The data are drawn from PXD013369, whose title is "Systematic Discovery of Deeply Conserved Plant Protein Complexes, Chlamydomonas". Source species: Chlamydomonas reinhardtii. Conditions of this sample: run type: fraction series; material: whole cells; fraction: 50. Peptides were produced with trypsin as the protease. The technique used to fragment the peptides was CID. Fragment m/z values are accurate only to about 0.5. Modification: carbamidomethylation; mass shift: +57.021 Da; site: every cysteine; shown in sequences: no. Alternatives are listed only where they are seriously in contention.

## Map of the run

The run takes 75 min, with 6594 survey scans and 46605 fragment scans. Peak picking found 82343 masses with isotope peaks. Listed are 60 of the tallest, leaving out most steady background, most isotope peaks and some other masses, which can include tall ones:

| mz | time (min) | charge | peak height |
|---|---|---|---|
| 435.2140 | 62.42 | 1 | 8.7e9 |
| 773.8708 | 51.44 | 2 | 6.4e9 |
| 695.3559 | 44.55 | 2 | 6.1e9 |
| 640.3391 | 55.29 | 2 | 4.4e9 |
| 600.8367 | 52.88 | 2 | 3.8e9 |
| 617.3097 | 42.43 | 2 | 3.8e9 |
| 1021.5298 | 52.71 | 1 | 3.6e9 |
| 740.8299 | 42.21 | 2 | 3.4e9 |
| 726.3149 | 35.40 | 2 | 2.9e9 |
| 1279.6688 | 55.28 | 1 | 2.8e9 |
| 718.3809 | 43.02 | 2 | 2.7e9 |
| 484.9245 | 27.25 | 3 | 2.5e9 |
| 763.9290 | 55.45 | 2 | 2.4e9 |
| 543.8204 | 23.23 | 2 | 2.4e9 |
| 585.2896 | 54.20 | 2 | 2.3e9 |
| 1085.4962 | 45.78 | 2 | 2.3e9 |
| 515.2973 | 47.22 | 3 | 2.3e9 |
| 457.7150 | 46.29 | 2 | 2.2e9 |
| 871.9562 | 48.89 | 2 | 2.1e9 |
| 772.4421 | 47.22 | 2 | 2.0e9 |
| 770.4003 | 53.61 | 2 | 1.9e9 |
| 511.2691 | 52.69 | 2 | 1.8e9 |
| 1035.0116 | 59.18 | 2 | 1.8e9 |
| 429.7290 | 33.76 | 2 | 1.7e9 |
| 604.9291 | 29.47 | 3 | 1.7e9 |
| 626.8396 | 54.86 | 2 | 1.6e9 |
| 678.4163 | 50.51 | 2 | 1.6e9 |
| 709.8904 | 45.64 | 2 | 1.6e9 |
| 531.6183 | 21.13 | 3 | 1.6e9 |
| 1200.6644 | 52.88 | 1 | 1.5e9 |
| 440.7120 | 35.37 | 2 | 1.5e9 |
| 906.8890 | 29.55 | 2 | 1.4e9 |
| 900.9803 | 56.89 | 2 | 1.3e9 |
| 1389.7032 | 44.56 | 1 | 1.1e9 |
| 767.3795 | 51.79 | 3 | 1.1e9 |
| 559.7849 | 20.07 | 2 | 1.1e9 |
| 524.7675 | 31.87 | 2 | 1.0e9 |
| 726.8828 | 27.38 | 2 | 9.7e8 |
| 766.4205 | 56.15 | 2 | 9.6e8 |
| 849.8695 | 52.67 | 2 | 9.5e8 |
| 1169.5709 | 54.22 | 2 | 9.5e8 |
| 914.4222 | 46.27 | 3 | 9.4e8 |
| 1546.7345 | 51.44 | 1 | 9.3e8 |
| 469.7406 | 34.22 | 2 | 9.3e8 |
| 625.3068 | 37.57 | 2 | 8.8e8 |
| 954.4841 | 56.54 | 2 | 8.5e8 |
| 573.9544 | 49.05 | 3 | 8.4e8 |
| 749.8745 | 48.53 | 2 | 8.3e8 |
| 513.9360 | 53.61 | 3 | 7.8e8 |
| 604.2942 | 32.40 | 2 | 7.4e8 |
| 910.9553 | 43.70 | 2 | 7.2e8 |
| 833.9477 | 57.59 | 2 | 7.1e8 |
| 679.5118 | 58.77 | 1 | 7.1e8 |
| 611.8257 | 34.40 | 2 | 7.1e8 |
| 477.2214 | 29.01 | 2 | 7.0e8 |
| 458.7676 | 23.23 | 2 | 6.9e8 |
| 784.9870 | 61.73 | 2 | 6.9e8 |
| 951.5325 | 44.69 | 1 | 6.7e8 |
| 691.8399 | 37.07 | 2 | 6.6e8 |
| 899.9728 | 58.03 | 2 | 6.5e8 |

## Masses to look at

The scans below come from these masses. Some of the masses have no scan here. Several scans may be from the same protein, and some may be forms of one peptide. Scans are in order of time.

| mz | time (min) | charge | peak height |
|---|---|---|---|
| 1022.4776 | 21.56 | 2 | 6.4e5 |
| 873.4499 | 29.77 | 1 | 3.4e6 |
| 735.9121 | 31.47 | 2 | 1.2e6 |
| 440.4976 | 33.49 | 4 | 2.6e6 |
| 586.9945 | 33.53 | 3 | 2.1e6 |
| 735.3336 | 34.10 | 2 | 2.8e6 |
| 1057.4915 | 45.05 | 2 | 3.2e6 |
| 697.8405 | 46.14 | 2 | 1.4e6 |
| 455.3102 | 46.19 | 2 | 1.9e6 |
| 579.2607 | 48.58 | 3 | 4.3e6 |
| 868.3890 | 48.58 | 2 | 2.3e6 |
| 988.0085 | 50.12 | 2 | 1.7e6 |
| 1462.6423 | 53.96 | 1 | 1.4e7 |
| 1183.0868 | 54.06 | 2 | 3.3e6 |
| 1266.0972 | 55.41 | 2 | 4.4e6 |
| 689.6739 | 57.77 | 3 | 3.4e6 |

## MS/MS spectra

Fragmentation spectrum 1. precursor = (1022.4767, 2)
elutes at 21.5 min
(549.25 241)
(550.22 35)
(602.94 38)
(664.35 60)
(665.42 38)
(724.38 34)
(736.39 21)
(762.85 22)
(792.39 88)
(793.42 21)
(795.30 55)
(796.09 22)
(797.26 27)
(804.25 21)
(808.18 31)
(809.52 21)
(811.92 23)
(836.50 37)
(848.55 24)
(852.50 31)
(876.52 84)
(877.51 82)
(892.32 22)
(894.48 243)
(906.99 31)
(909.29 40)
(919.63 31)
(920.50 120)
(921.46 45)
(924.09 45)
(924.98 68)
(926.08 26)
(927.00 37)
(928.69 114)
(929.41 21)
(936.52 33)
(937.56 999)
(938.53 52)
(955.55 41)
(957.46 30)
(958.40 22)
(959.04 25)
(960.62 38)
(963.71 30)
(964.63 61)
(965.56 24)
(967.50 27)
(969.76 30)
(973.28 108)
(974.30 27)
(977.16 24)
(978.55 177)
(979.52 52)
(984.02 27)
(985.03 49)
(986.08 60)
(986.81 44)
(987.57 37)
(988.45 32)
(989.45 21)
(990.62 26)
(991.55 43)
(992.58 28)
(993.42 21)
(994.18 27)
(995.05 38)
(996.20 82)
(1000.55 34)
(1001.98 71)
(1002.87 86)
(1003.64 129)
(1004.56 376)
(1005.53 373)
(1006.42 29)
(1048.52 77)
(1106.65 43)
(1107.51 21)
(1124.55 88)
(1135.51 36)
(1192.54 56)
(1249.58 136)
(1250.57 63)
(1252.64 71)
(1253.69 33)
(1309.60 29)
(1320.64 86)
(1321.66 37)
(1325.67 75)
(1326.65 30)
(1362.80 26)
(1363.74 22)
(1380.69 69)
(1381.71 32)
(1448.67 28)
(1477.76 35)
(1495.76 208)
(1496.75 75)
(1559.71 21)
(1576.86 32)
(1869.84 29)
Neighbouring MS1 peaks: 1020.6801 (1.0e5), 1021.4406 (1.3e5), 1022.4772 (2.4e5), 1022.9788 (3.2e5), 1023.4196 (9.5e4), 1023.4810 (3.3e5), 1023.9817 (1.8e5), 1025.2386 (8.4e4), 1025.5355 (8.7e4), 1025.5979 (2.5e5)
Assignment: VAPAEQQAGGSGAGAGADPNYR
Est. probability: 99%
Other possibilities: none
Protein: Isocitrate lyase (CHLRE_03g149250v5, A0A2K3DVM0)
Identified fragments:
y4	549.25
y5	664.35
y7	792.39
y9	920.50
y10	991.55
y11	1048.52
y12	1135.51
y13	1192.54
y14	1249.58
y15	1320.64
y16	1448.67
y20++	937.56
y21++	973.28
b7	724.38
b9	852.50
b13	1124.55
b15	1252.64
b16	1309.60
b17	1380.69
b18	1495.76
b21	1869.84
y17-NH3	1559.71
y20-H2O++	928.69
b11-H2O	978.55
b13-H2O	1106.65
b18-H2O	1477.76
y4 isotope	550.22
y7 isotope	793.42
y9 isotope	921.46
y10 isotope	992.58
y14 isotope	1250.57
b15 isotope	1253.69
y15 isotope	1321.66
b17 isotope	1381.71
b18 isotope	1496.75

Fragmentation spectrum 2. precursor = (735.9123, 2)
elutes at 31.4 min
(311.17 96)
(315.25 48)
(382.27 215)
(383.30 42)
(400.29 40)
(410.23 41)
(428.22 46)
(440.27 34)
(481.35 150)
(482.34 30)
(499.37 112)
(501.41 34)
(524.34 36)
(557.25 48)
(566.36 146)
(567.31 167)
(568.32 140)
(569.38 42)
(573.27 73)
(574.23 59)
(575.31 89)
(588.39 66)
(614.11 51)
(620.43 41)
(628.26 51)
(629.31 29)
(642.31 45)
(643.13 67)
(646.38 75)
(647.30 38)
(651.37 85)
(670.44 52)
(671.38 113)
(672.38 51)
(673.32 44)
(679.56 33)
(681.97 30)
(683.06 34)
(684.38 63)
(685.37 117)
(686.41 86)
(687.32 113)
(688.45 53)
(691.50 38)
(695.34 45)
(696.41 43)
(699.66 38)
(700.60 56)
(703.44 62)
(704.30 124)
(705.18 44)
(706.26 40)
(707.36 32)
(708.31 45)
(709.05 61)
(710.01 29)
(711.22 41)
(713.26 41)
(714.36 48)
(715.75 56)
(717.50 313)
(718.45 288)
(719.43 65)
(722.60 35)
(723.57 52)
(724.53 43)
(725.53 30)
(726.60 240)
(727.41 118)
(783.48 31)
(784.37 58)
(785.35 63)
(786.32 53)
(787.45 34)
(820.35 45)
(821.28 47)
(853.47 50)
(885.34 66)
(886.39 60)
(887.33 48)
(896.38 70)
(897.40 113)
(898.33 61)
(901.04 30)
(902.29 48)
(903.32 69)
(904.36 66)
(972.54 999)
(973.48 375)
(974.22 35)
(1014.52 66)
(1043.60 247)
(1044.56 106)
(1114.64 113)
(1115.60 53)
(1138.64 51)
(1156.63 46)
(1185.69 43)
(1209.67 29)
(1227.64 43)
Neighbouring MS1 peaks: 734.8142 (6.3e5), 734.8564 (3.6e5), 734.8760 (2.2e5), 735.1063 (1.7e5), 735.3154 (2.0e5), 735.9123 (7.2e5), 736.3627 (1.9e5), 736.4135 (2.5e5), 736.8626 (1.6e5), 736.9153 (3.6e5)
Assignment: VSVAAAPSTSVSVAPK
Est. probability: 98%
Other possibilities: none
Protein: Hypoxanthine phosphoribosyltransferase (CHLRE_17g708100v5, A8IR93)
Identified fragments:
y3	315.25
y5	501.41
y7	687.32
y10	972.54
y11	1043.60
y12	1114.64
y13	1185.69
b5	428.22
b6	499.37
b9	784.37
b13	1156.63
b14	1227.64
y7-NH3	670.44
b5-H2O	410.23
b6-H2O	481.35
b10-H2O	853.47
b13-H2O	1138.64
b14-H2O	1209.67
a5	400.29
b6-H2O isotope	482.34
y7 isotope	688.45
y10 isotope	973.48
y11 isotope	1044.56
y12 isotope	1115.60

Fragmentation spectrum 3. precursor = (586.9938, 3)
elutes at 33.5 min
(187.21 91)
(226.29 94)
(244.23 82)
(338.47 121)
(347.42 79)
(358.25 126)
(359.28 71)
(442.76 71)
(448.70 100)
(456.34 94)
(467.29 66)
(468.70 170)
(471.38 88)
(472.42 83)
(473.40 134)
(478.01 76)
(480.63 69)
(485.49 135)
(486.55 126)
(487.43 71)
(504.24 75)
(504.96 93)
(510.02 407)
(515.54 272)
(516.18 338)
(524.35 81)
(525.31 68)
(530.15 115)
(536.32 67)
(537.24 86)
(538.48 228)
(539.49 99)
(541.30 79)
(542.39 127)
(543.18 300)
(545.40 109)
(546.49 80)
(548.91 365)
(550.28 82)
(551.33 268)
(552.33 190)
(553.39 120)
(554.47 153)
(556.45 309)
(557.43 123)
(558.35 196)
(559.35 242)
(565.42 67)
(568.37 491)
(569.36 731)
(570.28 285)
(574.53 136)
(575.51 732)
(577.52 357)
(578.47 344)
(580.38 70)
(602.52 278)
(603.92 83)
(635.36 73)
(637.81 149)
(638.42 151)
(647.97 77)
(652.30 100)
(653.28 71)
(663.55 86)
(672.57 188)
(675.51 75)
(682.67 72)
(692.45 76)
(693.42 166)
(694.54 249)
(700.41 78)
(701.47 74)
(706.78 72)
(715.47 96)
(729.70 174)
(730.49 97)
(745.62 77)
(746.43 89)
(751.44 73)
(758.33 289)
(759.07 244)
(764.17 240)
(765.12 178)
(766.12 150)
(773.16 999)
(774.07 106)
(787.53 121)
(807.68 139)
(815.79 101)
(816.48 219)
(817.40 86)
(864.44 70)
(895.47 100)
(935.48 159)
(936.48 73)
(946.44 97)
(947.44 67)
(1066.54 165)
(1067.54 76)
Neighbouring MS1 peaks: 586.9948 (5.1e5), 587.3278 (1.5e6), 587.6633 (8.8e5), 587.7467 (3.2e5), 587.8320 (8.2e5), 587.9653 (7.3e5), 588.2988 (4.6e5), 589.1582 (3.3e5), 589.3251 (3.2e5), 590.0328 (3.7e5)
Assignment: DVSNHVVLAMHALKPK
Est. probability: 99%
Other possibilities: none
Protein: Eukaryotic translation initiation factor 3 subunit 7 (CHLRE_05g242300v5, A0A2K3DSI2)
Identified fragments:
y2	244.23
y4	485.49
y5	556.45
y6	693.42
y6++	347.42
y8	895.47
y9++	504.96
y10++	554.47
y11++	603.92
y12++	672.57
y13++	729.70
y14++	773.16
y15+++	548.91
b6	652.30
b7	751.44
b8	864.44
b9	935.48
b10	1066.54
b11++	602.52
b12++	637.81
b13++	694.54
b14++	758.33
y4-H2O	467.29
y6-H2O	675.51
b6-NH3	635.36
y8++ or y12+++	448.70
y5 isotope	557.43
b9 isotope	936.48
b10 isotope	1067.54

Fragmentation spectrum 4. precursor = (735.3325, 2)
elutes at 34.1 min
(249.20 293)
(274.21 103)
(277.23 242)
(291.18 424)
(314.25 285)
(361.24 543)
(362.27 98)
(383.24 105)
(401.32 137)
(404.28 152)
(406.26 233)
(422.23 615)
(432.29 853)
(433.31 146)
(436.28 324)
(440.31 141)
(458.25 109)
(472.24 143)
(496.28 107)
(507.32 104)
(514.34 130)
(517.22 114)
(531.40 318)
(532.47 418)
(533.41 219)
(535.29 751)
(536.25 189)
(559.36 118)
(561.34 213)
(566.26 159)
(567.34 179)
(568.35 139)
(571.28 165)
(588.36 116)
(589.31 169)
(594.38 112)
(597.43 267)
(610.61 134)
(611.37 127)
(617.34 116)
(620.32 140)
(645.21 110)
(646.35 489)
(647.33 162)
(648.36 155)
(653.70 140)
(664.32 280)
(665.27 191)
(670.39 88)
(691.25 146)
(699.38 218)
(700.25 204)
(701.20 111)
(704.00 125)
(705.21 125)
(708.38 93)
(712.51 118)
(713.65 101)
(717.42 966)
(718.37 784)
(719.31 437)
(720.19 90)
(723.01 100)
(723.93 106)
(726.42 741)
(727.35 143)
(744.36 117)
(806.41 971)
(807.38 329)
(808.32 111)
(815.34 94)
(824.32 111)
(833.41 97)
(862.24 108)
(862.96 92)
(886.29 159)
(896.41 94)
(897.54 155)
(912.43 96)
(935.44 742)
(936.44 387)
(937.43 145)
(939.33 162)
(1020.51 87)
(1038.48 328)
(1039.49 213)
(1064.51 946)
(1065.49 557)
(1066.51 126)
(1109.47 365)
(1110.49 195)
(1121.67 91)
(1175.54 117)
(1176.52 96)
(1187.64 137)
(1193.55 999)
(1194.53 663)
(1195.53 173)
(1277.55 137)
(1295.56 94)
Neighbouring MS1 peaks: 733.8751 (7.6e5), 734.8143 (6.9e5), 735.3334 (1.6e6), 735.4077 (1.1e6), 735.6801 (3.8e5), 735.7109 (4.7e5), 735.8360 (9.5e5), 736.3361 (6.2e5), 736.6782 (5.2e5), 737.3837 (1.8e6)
Assignment: YLEEECDVASVR
Est. probability: 99%
Other possibilities: none
Protein: Hypoxanthine phosphoribosyltransferase (CHLRE_17g708100v5, A8IR93)
Identified fragments:
y2	274.21
y3	361.24
y4	432.29
y5	531.40
y6	646.35
y7	806.41
y8	935.44
y9	1064.51
y10	1193.55
y10++	597.43
b2	277.23
b3	406.26
b4	535.29
b5	664.32
b6	824.32
b7	939.33
b8	1038.48
b9	1109.47
b11	1295.56
y5-NH3	514.34
y10-H2O	1175.54
b4-H2O	517.22
b8-H2O	1020.51
b11-H2O	1277.55
a2	249.20
a4	507.32
p-H2O++	726.42
y3 isotope	362.27
y4 isotope	433.31
b4 isotope	536.25
y6 isotope	647.33
y7 isotope	807.38
y8 isotope	936.44
b8 isotope	1039.49
y9 isotope	1065.49
b9 isotope	1110.49
y10 isotope	1194.53

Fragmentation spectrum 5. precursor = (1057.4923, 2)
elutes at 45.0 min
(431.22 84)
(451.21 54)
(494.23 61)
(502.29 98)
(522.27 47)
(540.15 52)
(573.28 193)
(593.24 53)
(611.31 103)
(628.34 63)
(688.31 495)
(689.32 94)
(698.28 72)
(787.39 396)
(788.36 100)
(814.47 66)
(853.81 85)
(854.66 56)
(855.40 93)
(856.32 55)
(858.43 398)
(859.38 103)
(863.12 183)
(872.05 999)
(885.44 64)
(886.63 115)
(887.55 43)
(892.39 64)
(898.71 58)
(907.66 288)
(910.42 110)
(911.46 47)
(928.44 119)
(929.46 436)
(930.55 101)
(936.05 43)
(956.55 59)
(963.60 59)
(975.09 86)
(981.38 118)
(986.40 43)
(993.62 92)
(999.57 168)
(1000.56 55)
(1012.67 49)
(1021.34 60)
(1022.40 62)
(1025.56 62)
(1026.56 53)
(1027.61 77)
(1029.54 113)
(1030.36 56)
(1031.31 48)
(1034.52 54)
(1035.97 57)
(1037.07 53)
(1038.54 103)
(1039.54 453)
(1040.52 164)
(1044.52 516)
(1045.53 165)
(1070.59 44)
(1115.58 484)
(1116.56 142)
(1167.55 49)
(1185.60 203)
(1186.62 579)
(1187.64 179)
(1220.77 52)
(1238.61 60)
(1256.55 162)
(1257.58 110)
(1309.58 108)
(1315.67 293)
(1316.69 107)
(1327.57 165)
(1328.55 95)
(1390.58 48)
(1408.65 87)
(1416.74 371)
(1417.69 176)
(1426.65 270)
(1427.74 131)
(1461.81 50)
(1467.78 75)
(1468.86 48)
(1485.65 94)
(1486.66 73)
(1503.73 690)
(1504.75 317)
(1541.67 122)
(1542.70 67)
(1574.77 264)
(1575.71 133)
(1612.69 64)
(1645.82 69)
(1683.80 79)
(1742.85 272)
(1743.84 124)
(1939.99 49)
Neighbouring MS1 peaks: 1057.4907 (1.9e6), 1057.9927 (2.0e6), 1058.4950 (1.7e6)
Assignment: AGGDAPAASTEAADAAVDAANAAR
Est. probability: 99%
Other possibilities: none
Protein: Uncharacterized protein (CHLRE_12g549350v5, A0A2K3D6A0)
Identified fragments:
y4	431.22
y5	502.29
y6	573.28
y7	688.31
y8	787.39
y9	858.43
y10	929.46
y11	1044.52
y12	1115.58
y13	1186.62
y14	1315.67
y15	1416.74
y16	1503.73
y17	1574.77
y18	1645.82
y19	1742.85
y19++	872.05
y20++	907.66
y22++	993.62
b7	540.15
b8	611.31
b9	698.28
b11	928.44
b12	999.57
b13	1070.59
b14	1185.60
b15	1256.55
b16	1327.57
b17	1426.65
b18	1541.67
b19	1612.69
b20	1683.80
b23	1939.99
y16-H2O	1485.65
y19-H2O++	863.12
b6-H2O	451.21
b7-H2O	522.27
b8-H2O	593.24
b11-H2O	910.42
b12-H2O	981.38
b14-H2O	1167.55
b15-H2O	1238.61
b16-H2O	1309.58
b17-H2O	1408.65
y7 isotope	689.32
y8 isotope	788.36
y9 isotope	859.38
y10 isotope	930.55
b12 isotope	1000.56
y11 isotope	1045.53
y12 isotope	1116.56
y13 isotope	1187.64
b15 isotope	1257.58
y14 isotope	1316.69
b16 isotope	1328.55
y15 isotope	1417.69
b17 isotope	1427.74
y16 isotope	1504.75
b18 isotope	1542.70
y17 isotope	1575.71
y19 isotope	1743.84

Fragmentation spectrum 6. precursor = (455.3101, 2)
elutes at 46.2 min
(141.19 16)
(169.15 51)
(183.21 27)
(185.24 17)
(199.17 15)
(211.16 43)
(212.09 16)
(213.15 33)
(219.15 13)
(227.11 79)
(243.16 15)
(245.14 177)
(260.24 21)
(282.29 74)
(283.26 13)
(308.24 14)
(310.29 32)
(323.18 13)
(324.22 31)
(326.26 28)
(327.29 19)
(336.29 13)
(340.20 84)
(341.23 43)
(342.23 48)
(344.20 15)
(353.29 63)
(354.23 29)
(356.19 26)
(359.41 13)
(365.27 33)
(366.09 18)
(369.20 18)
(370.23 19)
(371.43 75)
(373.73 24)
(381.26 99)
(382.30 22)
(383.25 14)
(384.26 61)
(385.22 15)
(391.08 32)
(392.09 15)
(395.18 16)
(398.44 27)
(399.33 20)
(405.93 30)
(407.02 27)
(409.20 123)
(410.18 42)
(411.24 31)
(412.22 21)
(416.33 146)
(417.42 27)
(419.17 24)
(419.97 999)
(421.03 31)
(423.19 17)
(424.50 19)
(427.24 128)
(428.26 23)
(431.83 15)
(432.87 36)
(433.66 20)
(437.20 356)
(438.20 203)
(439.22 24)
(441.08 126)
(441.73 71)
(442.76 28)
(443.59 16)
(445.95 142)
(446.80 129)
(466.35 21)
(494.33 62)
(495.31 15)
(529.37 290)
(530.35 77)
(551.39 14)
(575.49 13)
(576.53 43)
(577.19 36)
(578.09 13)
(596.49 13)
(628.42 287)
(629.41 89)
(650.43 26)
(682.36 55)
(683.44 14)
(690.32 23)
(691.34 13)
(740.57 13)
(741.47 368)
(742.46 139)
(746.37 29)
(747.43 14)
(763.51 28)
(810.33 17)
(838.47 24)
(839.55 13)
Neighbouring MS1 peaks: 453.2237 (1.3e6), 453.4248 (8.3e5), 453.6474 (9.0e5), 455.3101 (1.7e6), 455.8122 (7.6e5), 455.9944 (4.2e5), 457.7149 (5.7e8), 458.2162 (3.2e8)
Assignment: APLVLGVLK
Est. probability: 99%
Other possibilities: none
Protein: Hypoxanthine phosphoribosyltransferase (CHLRE_17g708100v5, A8IR93)
Identified fragments:
y2	260.24
y4	416.33
y5	529.37
y6	628.42
y7	741.47
y8++	419.97
b2	169.15
b3	282.29
b4	381.26
b5	494.33
b7	650.43
b8	763.51
y3-NH3	342.23
a4	353.29
a5	466.35
b4 isotope	382.30
y4 isotope	417.42
b5 isotope	495.31
y5 isotope	530.35
y6 isotope	629.41
y7 isotope	742.46

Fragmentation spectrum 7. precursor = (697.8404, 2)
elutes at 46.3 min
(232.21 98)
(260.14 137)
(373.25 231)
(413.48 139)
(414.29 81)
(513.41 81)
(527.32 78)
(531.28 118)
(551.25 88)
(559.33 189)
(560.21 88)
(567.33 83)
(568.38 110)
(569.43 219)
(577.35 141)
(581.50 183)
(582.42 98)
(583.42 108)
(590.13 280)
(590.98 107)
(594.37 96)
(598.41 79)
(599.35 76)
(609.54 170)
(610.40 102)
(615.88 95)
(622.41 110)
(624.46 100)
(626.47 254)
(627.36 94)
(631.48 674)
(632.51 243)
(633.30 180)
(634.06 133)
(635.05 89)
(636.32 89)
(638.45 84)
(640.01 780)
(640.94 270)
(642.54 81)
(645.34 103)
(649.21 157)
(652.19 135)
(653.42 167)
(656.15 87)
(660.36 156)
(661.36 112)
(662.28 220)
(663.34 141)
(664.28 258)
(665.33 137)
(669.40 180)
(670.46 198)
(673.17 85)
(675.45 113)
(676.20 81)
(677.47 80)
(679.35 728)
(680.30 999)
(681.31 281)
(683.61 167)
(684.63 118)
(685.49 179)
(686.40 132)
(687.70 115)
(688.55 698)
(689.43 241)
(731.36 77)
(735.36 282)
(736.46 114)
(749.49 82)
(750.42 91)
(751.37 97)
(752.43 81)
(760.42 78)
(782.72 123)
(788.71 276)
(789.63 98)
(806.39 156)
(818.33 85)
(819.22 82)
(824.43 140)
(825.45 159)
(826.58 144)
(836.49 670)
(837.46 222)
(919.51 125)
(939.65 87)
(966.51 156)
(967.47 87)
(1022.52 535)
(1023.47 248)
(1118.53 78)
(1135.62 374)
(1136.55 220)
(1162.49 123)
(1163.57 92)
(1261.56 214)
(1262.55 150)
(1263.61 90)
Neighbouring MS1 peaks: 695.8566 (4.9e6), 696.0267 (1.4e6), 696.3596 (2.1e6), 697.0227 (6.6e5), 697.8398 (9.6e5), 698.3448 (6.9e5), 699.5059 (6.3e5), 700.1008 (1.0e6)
Assignment: CVLWTASDLSSR
Est. probability: 99%
Other possibilities: none
Protein: Hypoxanthine phosphoribosyltransferase (CHLRE_17g708100v5, A8IR93)
Identified fragments:
y5	577.35
y6	664.28
y7	735.36
y8	836.49
y9	1022.52
y10	1135.62
y10++	568.38
b2	260.14
b3	373.25
b4	559.33
b5	660.36
b6	731.36
b7	818.33
y10-NH3	1118.53
a2	232.21
a4	531.28
p-H2O++	688.55
b4 isotope	560.21
y6 isotope	665.33
y7 isotope	736.46
y8 isotope	837.46
y9 isotope	1023.47
y10 isotope	1136.55

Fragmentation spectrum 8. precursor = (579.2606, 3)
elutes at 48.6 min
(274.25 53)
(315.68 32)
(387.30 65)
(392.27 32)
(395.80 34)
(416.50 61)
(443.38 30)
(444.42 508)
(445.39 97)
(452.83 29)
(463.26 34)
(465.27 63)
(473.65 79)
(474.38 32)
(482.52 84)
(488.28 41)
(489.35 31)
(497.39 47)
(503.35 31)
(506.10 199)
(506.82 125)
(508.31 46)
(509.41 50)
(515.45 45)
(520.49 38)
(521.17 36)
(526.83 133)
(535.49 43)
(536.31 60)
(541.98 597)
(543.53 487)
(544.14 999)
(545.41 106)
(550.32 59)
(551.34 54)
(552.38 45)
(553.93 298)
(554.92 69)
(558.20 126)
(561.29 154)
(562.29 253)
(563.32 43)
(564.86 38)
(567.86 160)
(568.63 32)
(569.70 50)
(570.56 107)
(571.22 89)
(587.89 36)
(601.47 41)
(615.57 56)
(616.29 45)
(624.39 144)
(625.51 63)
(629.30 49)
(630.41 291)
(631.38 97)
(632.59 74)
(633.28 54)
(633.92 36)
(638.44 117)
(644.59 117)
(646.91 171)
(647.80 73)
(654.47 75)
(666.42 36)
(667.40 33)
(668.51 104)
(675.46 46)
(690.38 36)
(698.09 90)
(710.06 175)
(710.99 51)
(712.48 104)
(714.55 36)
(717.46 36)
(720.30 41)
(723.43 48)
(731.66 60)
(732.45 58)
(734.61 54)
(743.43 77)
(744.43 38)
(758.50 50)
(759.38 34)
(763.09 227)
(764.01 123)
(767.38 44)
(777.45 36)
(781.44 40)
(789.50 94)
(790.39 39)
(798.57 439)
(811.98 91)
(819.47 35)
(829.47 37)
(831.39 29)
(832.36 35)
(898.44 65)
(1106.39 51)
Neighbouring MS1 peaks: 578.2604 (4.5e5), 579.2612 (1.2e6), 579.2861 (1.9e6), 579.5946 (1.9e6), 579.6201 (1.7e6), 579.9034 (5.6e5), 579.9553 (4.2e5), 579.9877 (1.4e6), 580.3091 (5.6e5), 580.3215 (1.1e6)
Assignment: SFHVDMDNCWGIVR
Est. probability: 99%
Other possibilities: none
Protein: Eukaryotic translation initiation factor 3 subunit 7 (CHLRE_05g242300v5, A0A2K3DSI2)
Identified fragments:
y2	274.25
y3	387.30
y4	444.42
y5	630.41
b7	832.36
b9	1106.39
b9++	553.93
b10++	646.91
y10-H2O++	624.39
a5	558.20
y4 isotope	445.39
y5 isotope	631.38

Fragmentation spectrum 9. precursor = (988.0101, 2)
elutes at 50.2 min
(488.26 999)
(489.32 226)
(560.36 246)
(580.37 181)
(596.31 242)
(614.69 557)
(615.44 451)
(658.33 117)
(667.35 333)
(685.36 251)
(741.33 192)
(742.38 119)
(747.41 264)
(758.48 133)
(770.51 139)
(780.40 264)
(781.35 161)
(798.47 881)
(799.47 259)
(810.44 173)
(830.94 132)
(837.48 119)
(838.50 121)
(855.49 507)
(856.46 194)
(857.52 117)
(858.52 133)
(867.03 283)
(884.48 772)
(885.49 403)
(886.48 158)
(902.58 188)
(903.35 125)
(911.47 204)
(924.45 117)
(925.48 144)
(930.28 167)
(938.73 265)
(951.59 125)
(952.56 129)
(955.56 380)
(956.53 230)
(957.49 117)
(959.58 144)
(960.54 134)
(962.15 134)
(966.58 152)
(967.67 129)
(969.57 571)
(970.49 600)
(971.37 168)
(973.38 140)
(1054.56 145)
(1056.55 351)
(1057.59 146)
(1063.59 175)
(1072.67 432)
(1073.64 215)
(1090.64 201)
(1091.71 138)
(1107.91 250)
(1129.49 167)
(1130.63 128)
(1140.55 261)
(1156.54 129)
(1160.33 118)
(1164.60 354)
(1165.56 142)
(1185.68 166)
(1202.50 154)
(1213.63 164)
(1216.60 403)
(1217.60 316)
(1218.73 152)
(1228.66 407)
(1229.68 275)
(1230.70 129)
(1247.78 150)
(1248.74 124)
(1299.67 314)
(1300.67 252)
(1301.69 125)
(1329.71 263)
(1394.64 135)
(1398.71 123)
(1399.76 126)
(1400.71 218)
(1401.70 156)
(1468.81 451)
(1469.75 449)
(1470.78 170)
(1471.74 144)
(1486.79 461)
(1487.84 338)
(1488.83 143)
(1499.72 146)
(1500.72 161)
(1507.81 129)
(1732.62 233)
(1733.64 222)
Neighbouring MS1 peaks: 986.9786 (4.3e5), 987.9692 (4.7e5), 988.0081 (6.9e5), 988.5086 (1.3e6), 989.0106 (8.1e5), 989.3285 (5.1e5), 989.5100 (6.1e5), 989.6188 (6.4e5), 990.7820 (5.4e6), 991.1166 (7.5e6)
Assignment: FTLLTVNETAPEAVPEDK as its M+1 isotope
Est. probability: 99%
Other possibilities: none
Protein: Eukaryotic translation initiation factor 3 subunit 7 (CHLRE_05g242300v5, A0A2K3DSI2)
Identified fragments:
y4	488.26
y6	658.33
y8	884.48
y9	955.56
y10	1056.55
y11	1185.68
y12	1299.67
y13	1398.71
y14	1499.72
b10	1090.64
b14	1486.79
b14-H2O	1468.81
y4 isotope	489.32
y8 isotope	885.49
y9 isotope	956.53
y10 isotope	1057.59
b10 isotope	1091.71
y12 isotope	1300.67
y13 isotope	1399.76
b14-H2O isotope	1469.75
b14 isotope	1487.84
y14 isotope	1500.72

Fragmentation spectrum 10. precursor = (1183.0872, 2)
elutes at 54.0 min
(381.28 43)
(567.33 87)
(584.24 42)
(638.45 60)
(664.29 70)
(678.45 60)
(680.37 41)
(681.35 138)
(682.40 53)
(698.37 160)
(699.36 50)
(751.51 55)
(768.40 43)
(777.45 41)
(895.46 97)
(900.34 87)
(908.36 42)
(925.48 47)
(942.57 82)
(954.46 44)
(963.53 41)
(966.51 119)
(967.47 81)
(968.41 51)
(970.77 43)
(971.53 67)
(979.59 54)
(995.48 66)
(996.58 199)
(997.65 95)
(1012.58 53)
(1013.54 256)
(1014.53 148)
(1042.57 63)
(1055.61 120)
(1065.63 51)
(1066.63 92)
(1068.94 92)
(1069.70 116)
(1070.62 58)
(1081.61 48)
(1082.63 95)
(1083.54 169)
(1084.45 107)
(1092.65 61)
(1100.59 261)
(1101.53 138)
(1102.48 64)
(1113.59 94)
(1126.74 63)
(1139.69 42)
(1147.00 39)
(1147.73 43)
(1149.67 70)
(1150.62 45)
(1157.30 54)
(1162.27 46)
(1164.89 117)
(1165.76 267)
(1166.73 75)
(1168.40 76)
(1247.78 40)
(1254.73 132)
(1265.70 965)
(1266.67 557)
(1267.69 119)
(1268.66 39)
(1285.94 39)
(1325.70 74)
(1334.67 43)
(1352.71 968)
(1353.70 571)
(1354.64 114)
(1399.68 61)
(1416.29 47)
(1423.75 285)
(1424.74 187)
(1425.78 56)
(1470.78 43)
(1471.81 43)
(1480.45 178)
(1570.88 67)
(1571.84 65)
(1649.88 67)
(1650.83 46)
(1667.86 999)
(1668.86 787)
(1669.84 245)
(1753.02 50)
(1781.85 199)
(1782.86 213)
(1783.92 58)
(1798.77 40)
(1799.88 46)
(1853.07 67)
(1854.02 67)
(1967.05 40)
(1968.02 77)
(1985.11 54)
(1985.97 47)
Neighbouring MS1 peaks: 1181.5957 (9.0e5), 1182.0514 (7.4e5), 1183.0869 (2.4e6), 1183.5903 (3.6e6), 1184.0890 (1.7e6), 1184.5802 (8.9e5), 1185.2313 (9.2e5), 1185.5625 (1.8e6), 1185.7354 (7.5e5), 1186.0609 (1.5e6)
Assignment: LDLGNANPFASPSDAGSLASVAYK
Est. probability: 99%
Other possibilities: none
Protein: Eukaryotic translation initiation factor 3 subunit 7 (CHLRE_05g242300v5, A0A2K3DSI2)
Identified fragments:
y6	638.45
y7	751.51
y9	895.46
y10	966.51
y11	1081.61
y13	1265.70
y14	1352.71
y15	1423.75
y16	1570.88
y17	1667.86
y18	1781.85
y19	1853.07
y21++	1012.58
y22++	1068.94
y23++	1126.74
b6	584.24
b7	698.37
b9	942.57
b10	1013.54
b11	1100.59
b14	1399.68
b15	1470.78
b19	1798.77
b21	1985.11
y14-H2O	1334.67
y17-H2O	1649.88
b7-H2O	680.37
b7-NH3	681.35
b8-H2O	777.45
b9-NH3	925.48
b10-H2O	995.48
b10-NH3	996.58
b11-H2O	1082.63
b11-NH3	1083.54
b21-NH3	1968.02
y5 or b6-NH3	567.33
b7-NH3 isotope	682.40
b7 isotope	699.36
y10 isotope	967.47
b10-NH3 isotope	997.65
b10 isotope	1014.53
b11-NH3 isotope	1084.45
b11 isotope	1101.53
y13 isotope	1266.67
y14 isotope	1353.70
y15 isotope	1424.74
b15 isotope	1471.81
y16 isotope	1571.84
y17 isotope	1668.86
y18 isotope	1782.86
b19 isotope	1799.88
y19 isotope	1854.02
b21 isotope	1985.97

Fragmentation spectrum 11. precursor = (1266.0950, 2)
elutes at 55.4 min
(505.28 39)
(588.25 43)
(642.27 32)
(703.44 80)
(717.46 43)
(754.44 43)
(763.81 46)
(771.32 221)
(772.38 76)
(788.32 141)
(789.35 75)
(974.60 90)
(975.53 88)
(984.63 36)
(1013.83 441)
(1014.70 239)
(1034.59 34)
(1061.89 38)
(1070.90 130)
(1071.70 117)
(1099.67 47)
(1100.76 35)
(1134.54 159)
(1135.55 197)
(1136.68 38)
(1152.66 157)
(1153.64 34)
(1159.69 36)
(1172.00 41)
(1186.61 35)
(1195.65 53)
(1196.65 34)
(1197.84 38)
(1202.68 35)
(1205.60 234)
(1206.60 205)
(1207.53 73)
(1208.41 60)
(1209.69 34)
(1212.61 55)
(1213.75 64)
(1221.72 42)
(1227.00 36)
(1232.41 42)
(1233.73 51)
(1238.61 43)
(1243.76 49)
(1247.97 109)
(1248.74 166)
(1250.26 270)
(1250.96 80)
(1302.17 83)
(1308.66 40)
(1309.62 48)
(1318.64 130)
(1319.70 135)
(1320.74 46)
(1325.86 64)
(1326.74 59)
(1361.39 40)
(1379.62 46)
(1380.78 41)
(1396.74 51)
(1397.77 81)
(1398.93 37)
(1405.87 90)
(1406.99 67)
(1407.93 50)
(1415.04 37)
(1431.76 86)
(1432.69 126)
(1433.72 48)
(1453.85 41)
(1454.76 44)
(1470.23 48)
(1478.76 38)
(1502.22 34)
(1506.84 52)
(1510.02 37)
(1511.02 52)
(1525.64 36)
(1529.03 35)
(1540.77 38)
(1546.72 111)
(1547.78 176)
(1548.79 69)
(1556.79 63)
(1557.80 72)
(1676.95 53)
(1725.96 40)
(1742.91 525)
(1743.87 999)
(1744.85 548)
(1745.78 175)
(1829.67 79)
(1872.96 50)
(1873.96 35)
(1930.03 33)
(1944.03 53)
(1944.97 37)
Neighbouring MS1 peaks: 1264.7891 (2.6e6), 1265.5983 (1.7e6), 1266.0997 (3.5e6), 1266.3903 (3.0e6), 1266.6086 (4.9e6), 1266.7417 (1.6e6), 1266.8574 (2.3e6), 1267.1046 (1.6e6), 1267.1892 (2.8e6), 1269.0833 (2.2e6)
Assignment: LNYN[Deamidated]PGEPVDLLACGSLEYYDK
Est. probability: 85%
Other possibilities: LN[Deamidated]YNPGEPVDLLACGSLEYYDK - 5%
Protein: Eukaryotic translation initiation factor 3 subunit 7 (CHLRE_05g242300v5, A0A2K3DSI2)
Identified fragments, assuming the first:
y4	588.25
y5	717.46
y8	974.60
y9	1134.54
y10	1205.60
y11	1318.64
y12	1431.76
y13	1546.72
y15	1742.91
y18++	1013.83
y20++	1152.66
y21++	1209.69
b11	1213.75
b12	1326.74
b13	1397.77
b14	1557.80
b18	1944.03
y15-NH3	1725.96
b6-H2O	642.27
b7-H2O	771.32
b11-H2O	1195.65
b12-H2O	1308.66
b12-NH3	1309.62
b14-NH3	1540.77
y10 isotope	1206.60
y11 isotope	1319.70
b13 isotope	1398.93
b18 isotope	1944.97

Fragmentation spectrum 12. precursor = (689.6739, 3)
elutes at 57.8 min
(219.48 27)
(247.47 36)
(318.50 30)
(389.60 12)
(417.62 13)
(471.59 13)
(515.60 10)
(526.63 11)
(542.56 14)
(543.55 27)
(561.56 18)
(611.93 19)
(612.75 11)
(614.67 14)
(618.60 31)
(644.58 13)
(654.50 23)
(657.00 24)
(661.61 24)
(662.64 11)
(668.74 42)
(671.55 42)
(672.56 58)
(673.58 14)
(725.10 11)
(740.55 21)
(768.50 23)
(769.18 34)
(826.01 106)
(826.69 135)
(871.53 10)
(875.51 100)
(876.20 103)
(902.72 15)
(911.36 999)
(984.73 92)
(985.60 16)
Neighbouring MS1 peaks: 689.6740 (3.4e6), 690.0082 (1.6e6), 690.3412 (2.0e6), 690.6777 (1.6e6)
Assignment: VFAVDSILTHLMCMQSSK
Est. probability: 99%
Other possibilities: none
Protein: Eukaryotic translation initiation factor 3 subunit 7 (CHLRE_05g242300v5, A0A2K3DSI2)
Identified fragments:
y6	740.55
y11++	668.74
y13++	768.50
y14++	826.01
y15++	875.51
y16++	911.36
y17+++	657.00
b2	247.47
b3	318.50
a2	219.48
y8 or y17++	984.73

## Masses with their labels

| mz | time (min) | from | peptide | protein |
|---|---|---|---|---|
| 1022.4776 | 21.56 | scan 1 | VAPAEQQAGGSGAGAGADPNYR | Isocitrate lyase (A0A2K3DVM0) |
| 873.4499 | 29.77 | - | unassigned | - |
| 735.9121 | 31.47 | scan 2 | VSVAAAPSTSVSVAPK | Hypoxanthine phosphoribosyltransferase (A8IR93) |
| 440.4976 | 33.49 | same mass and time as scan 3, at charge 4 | DVSNHVVLAMHALKPK | Eukaryotic translation initiation factor 3 subunit 7 (A0A2K3DSI2) |
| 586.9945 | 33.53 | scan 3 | DVSNHVVLAMHALKPK | Eukaryotic translation initiation factor 3 subunit 7 (A0A2K3DSI2) |
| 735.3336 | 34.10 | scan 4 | YLEEECDVASVR | Hypoxanthine phosphoribosyltransferase (A8IR93) |
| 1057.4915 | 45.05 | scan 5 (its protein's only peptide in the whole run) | AGGDAPAASTEAADAAVDAANAAR | Uncharacterized protein (A0A2K3D6A0) (rests on one peptide) |
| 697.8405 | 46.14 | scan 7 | CVLWTASDLSSR | Hypoxanthine phosphoribosyltransferase (A8IR93) |
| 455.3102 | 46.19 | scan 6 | APLVLGVLK | Hypoxanthine phosphoribosyltransferase (A8IR93) |
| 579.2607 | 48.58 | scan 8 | SFHVDMDNCWGIVR | Eukaryotic translation initiation factor 3 subunit 7 (A0A2K3DSI2) |
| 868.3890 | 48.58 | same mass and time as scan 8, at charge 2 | SFHVDMDNCWGIVR | Eukaryotic translation initiation factor 3 subunit 7 (A0A2K3DSI2) |
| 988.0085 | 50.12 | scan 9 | FTLLTVNETAPEAVPEDK as its M+1 isotope | Eukaryotic translation initiation factor 3 subunit 7 (A0A2K3DSI2) |
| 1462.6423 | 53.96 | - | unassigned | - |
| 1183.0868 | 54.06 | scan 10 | LDLGNANPFASPSDAGSLASVAYK | Eukaryotic translation initiation factor 3 subunit 7 (A0A2K3DSI2) |
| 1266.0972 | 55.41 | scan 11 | LNYN[Deamidated]PGEPVDLLACGSLEYYDK | Eukaryotic translation initiation factor 3 subunit 7 (A0A2K3DSI2) |
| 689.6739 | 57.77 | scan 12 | VFAVDSILTHLMCMQSSK | Eukaryotic translation initiation factor 3 subunit 7 (A0A2K3DSI2) |

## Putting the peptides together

- Scans 2, 4, 6 and 7: 4 peptides of Hypoxanthine phosphoribosyltransferase (CHLRE_17g708100v5, A8IR93). These scans cover residues 2-17, 35-46, 62-70 and 145-156 of its 228 residues.
- Scans 3, 8, 9, 10, 11 and 12: 6 peptides of Eukaryotic translation initiation factor 3 subunit 7 (CHLRE_05g242300v5, A0A2K3DSI2). These scans cover residues 172-193, 235-252, 276-293, 325-348, 449-464 and 469-482 of its 567 residues.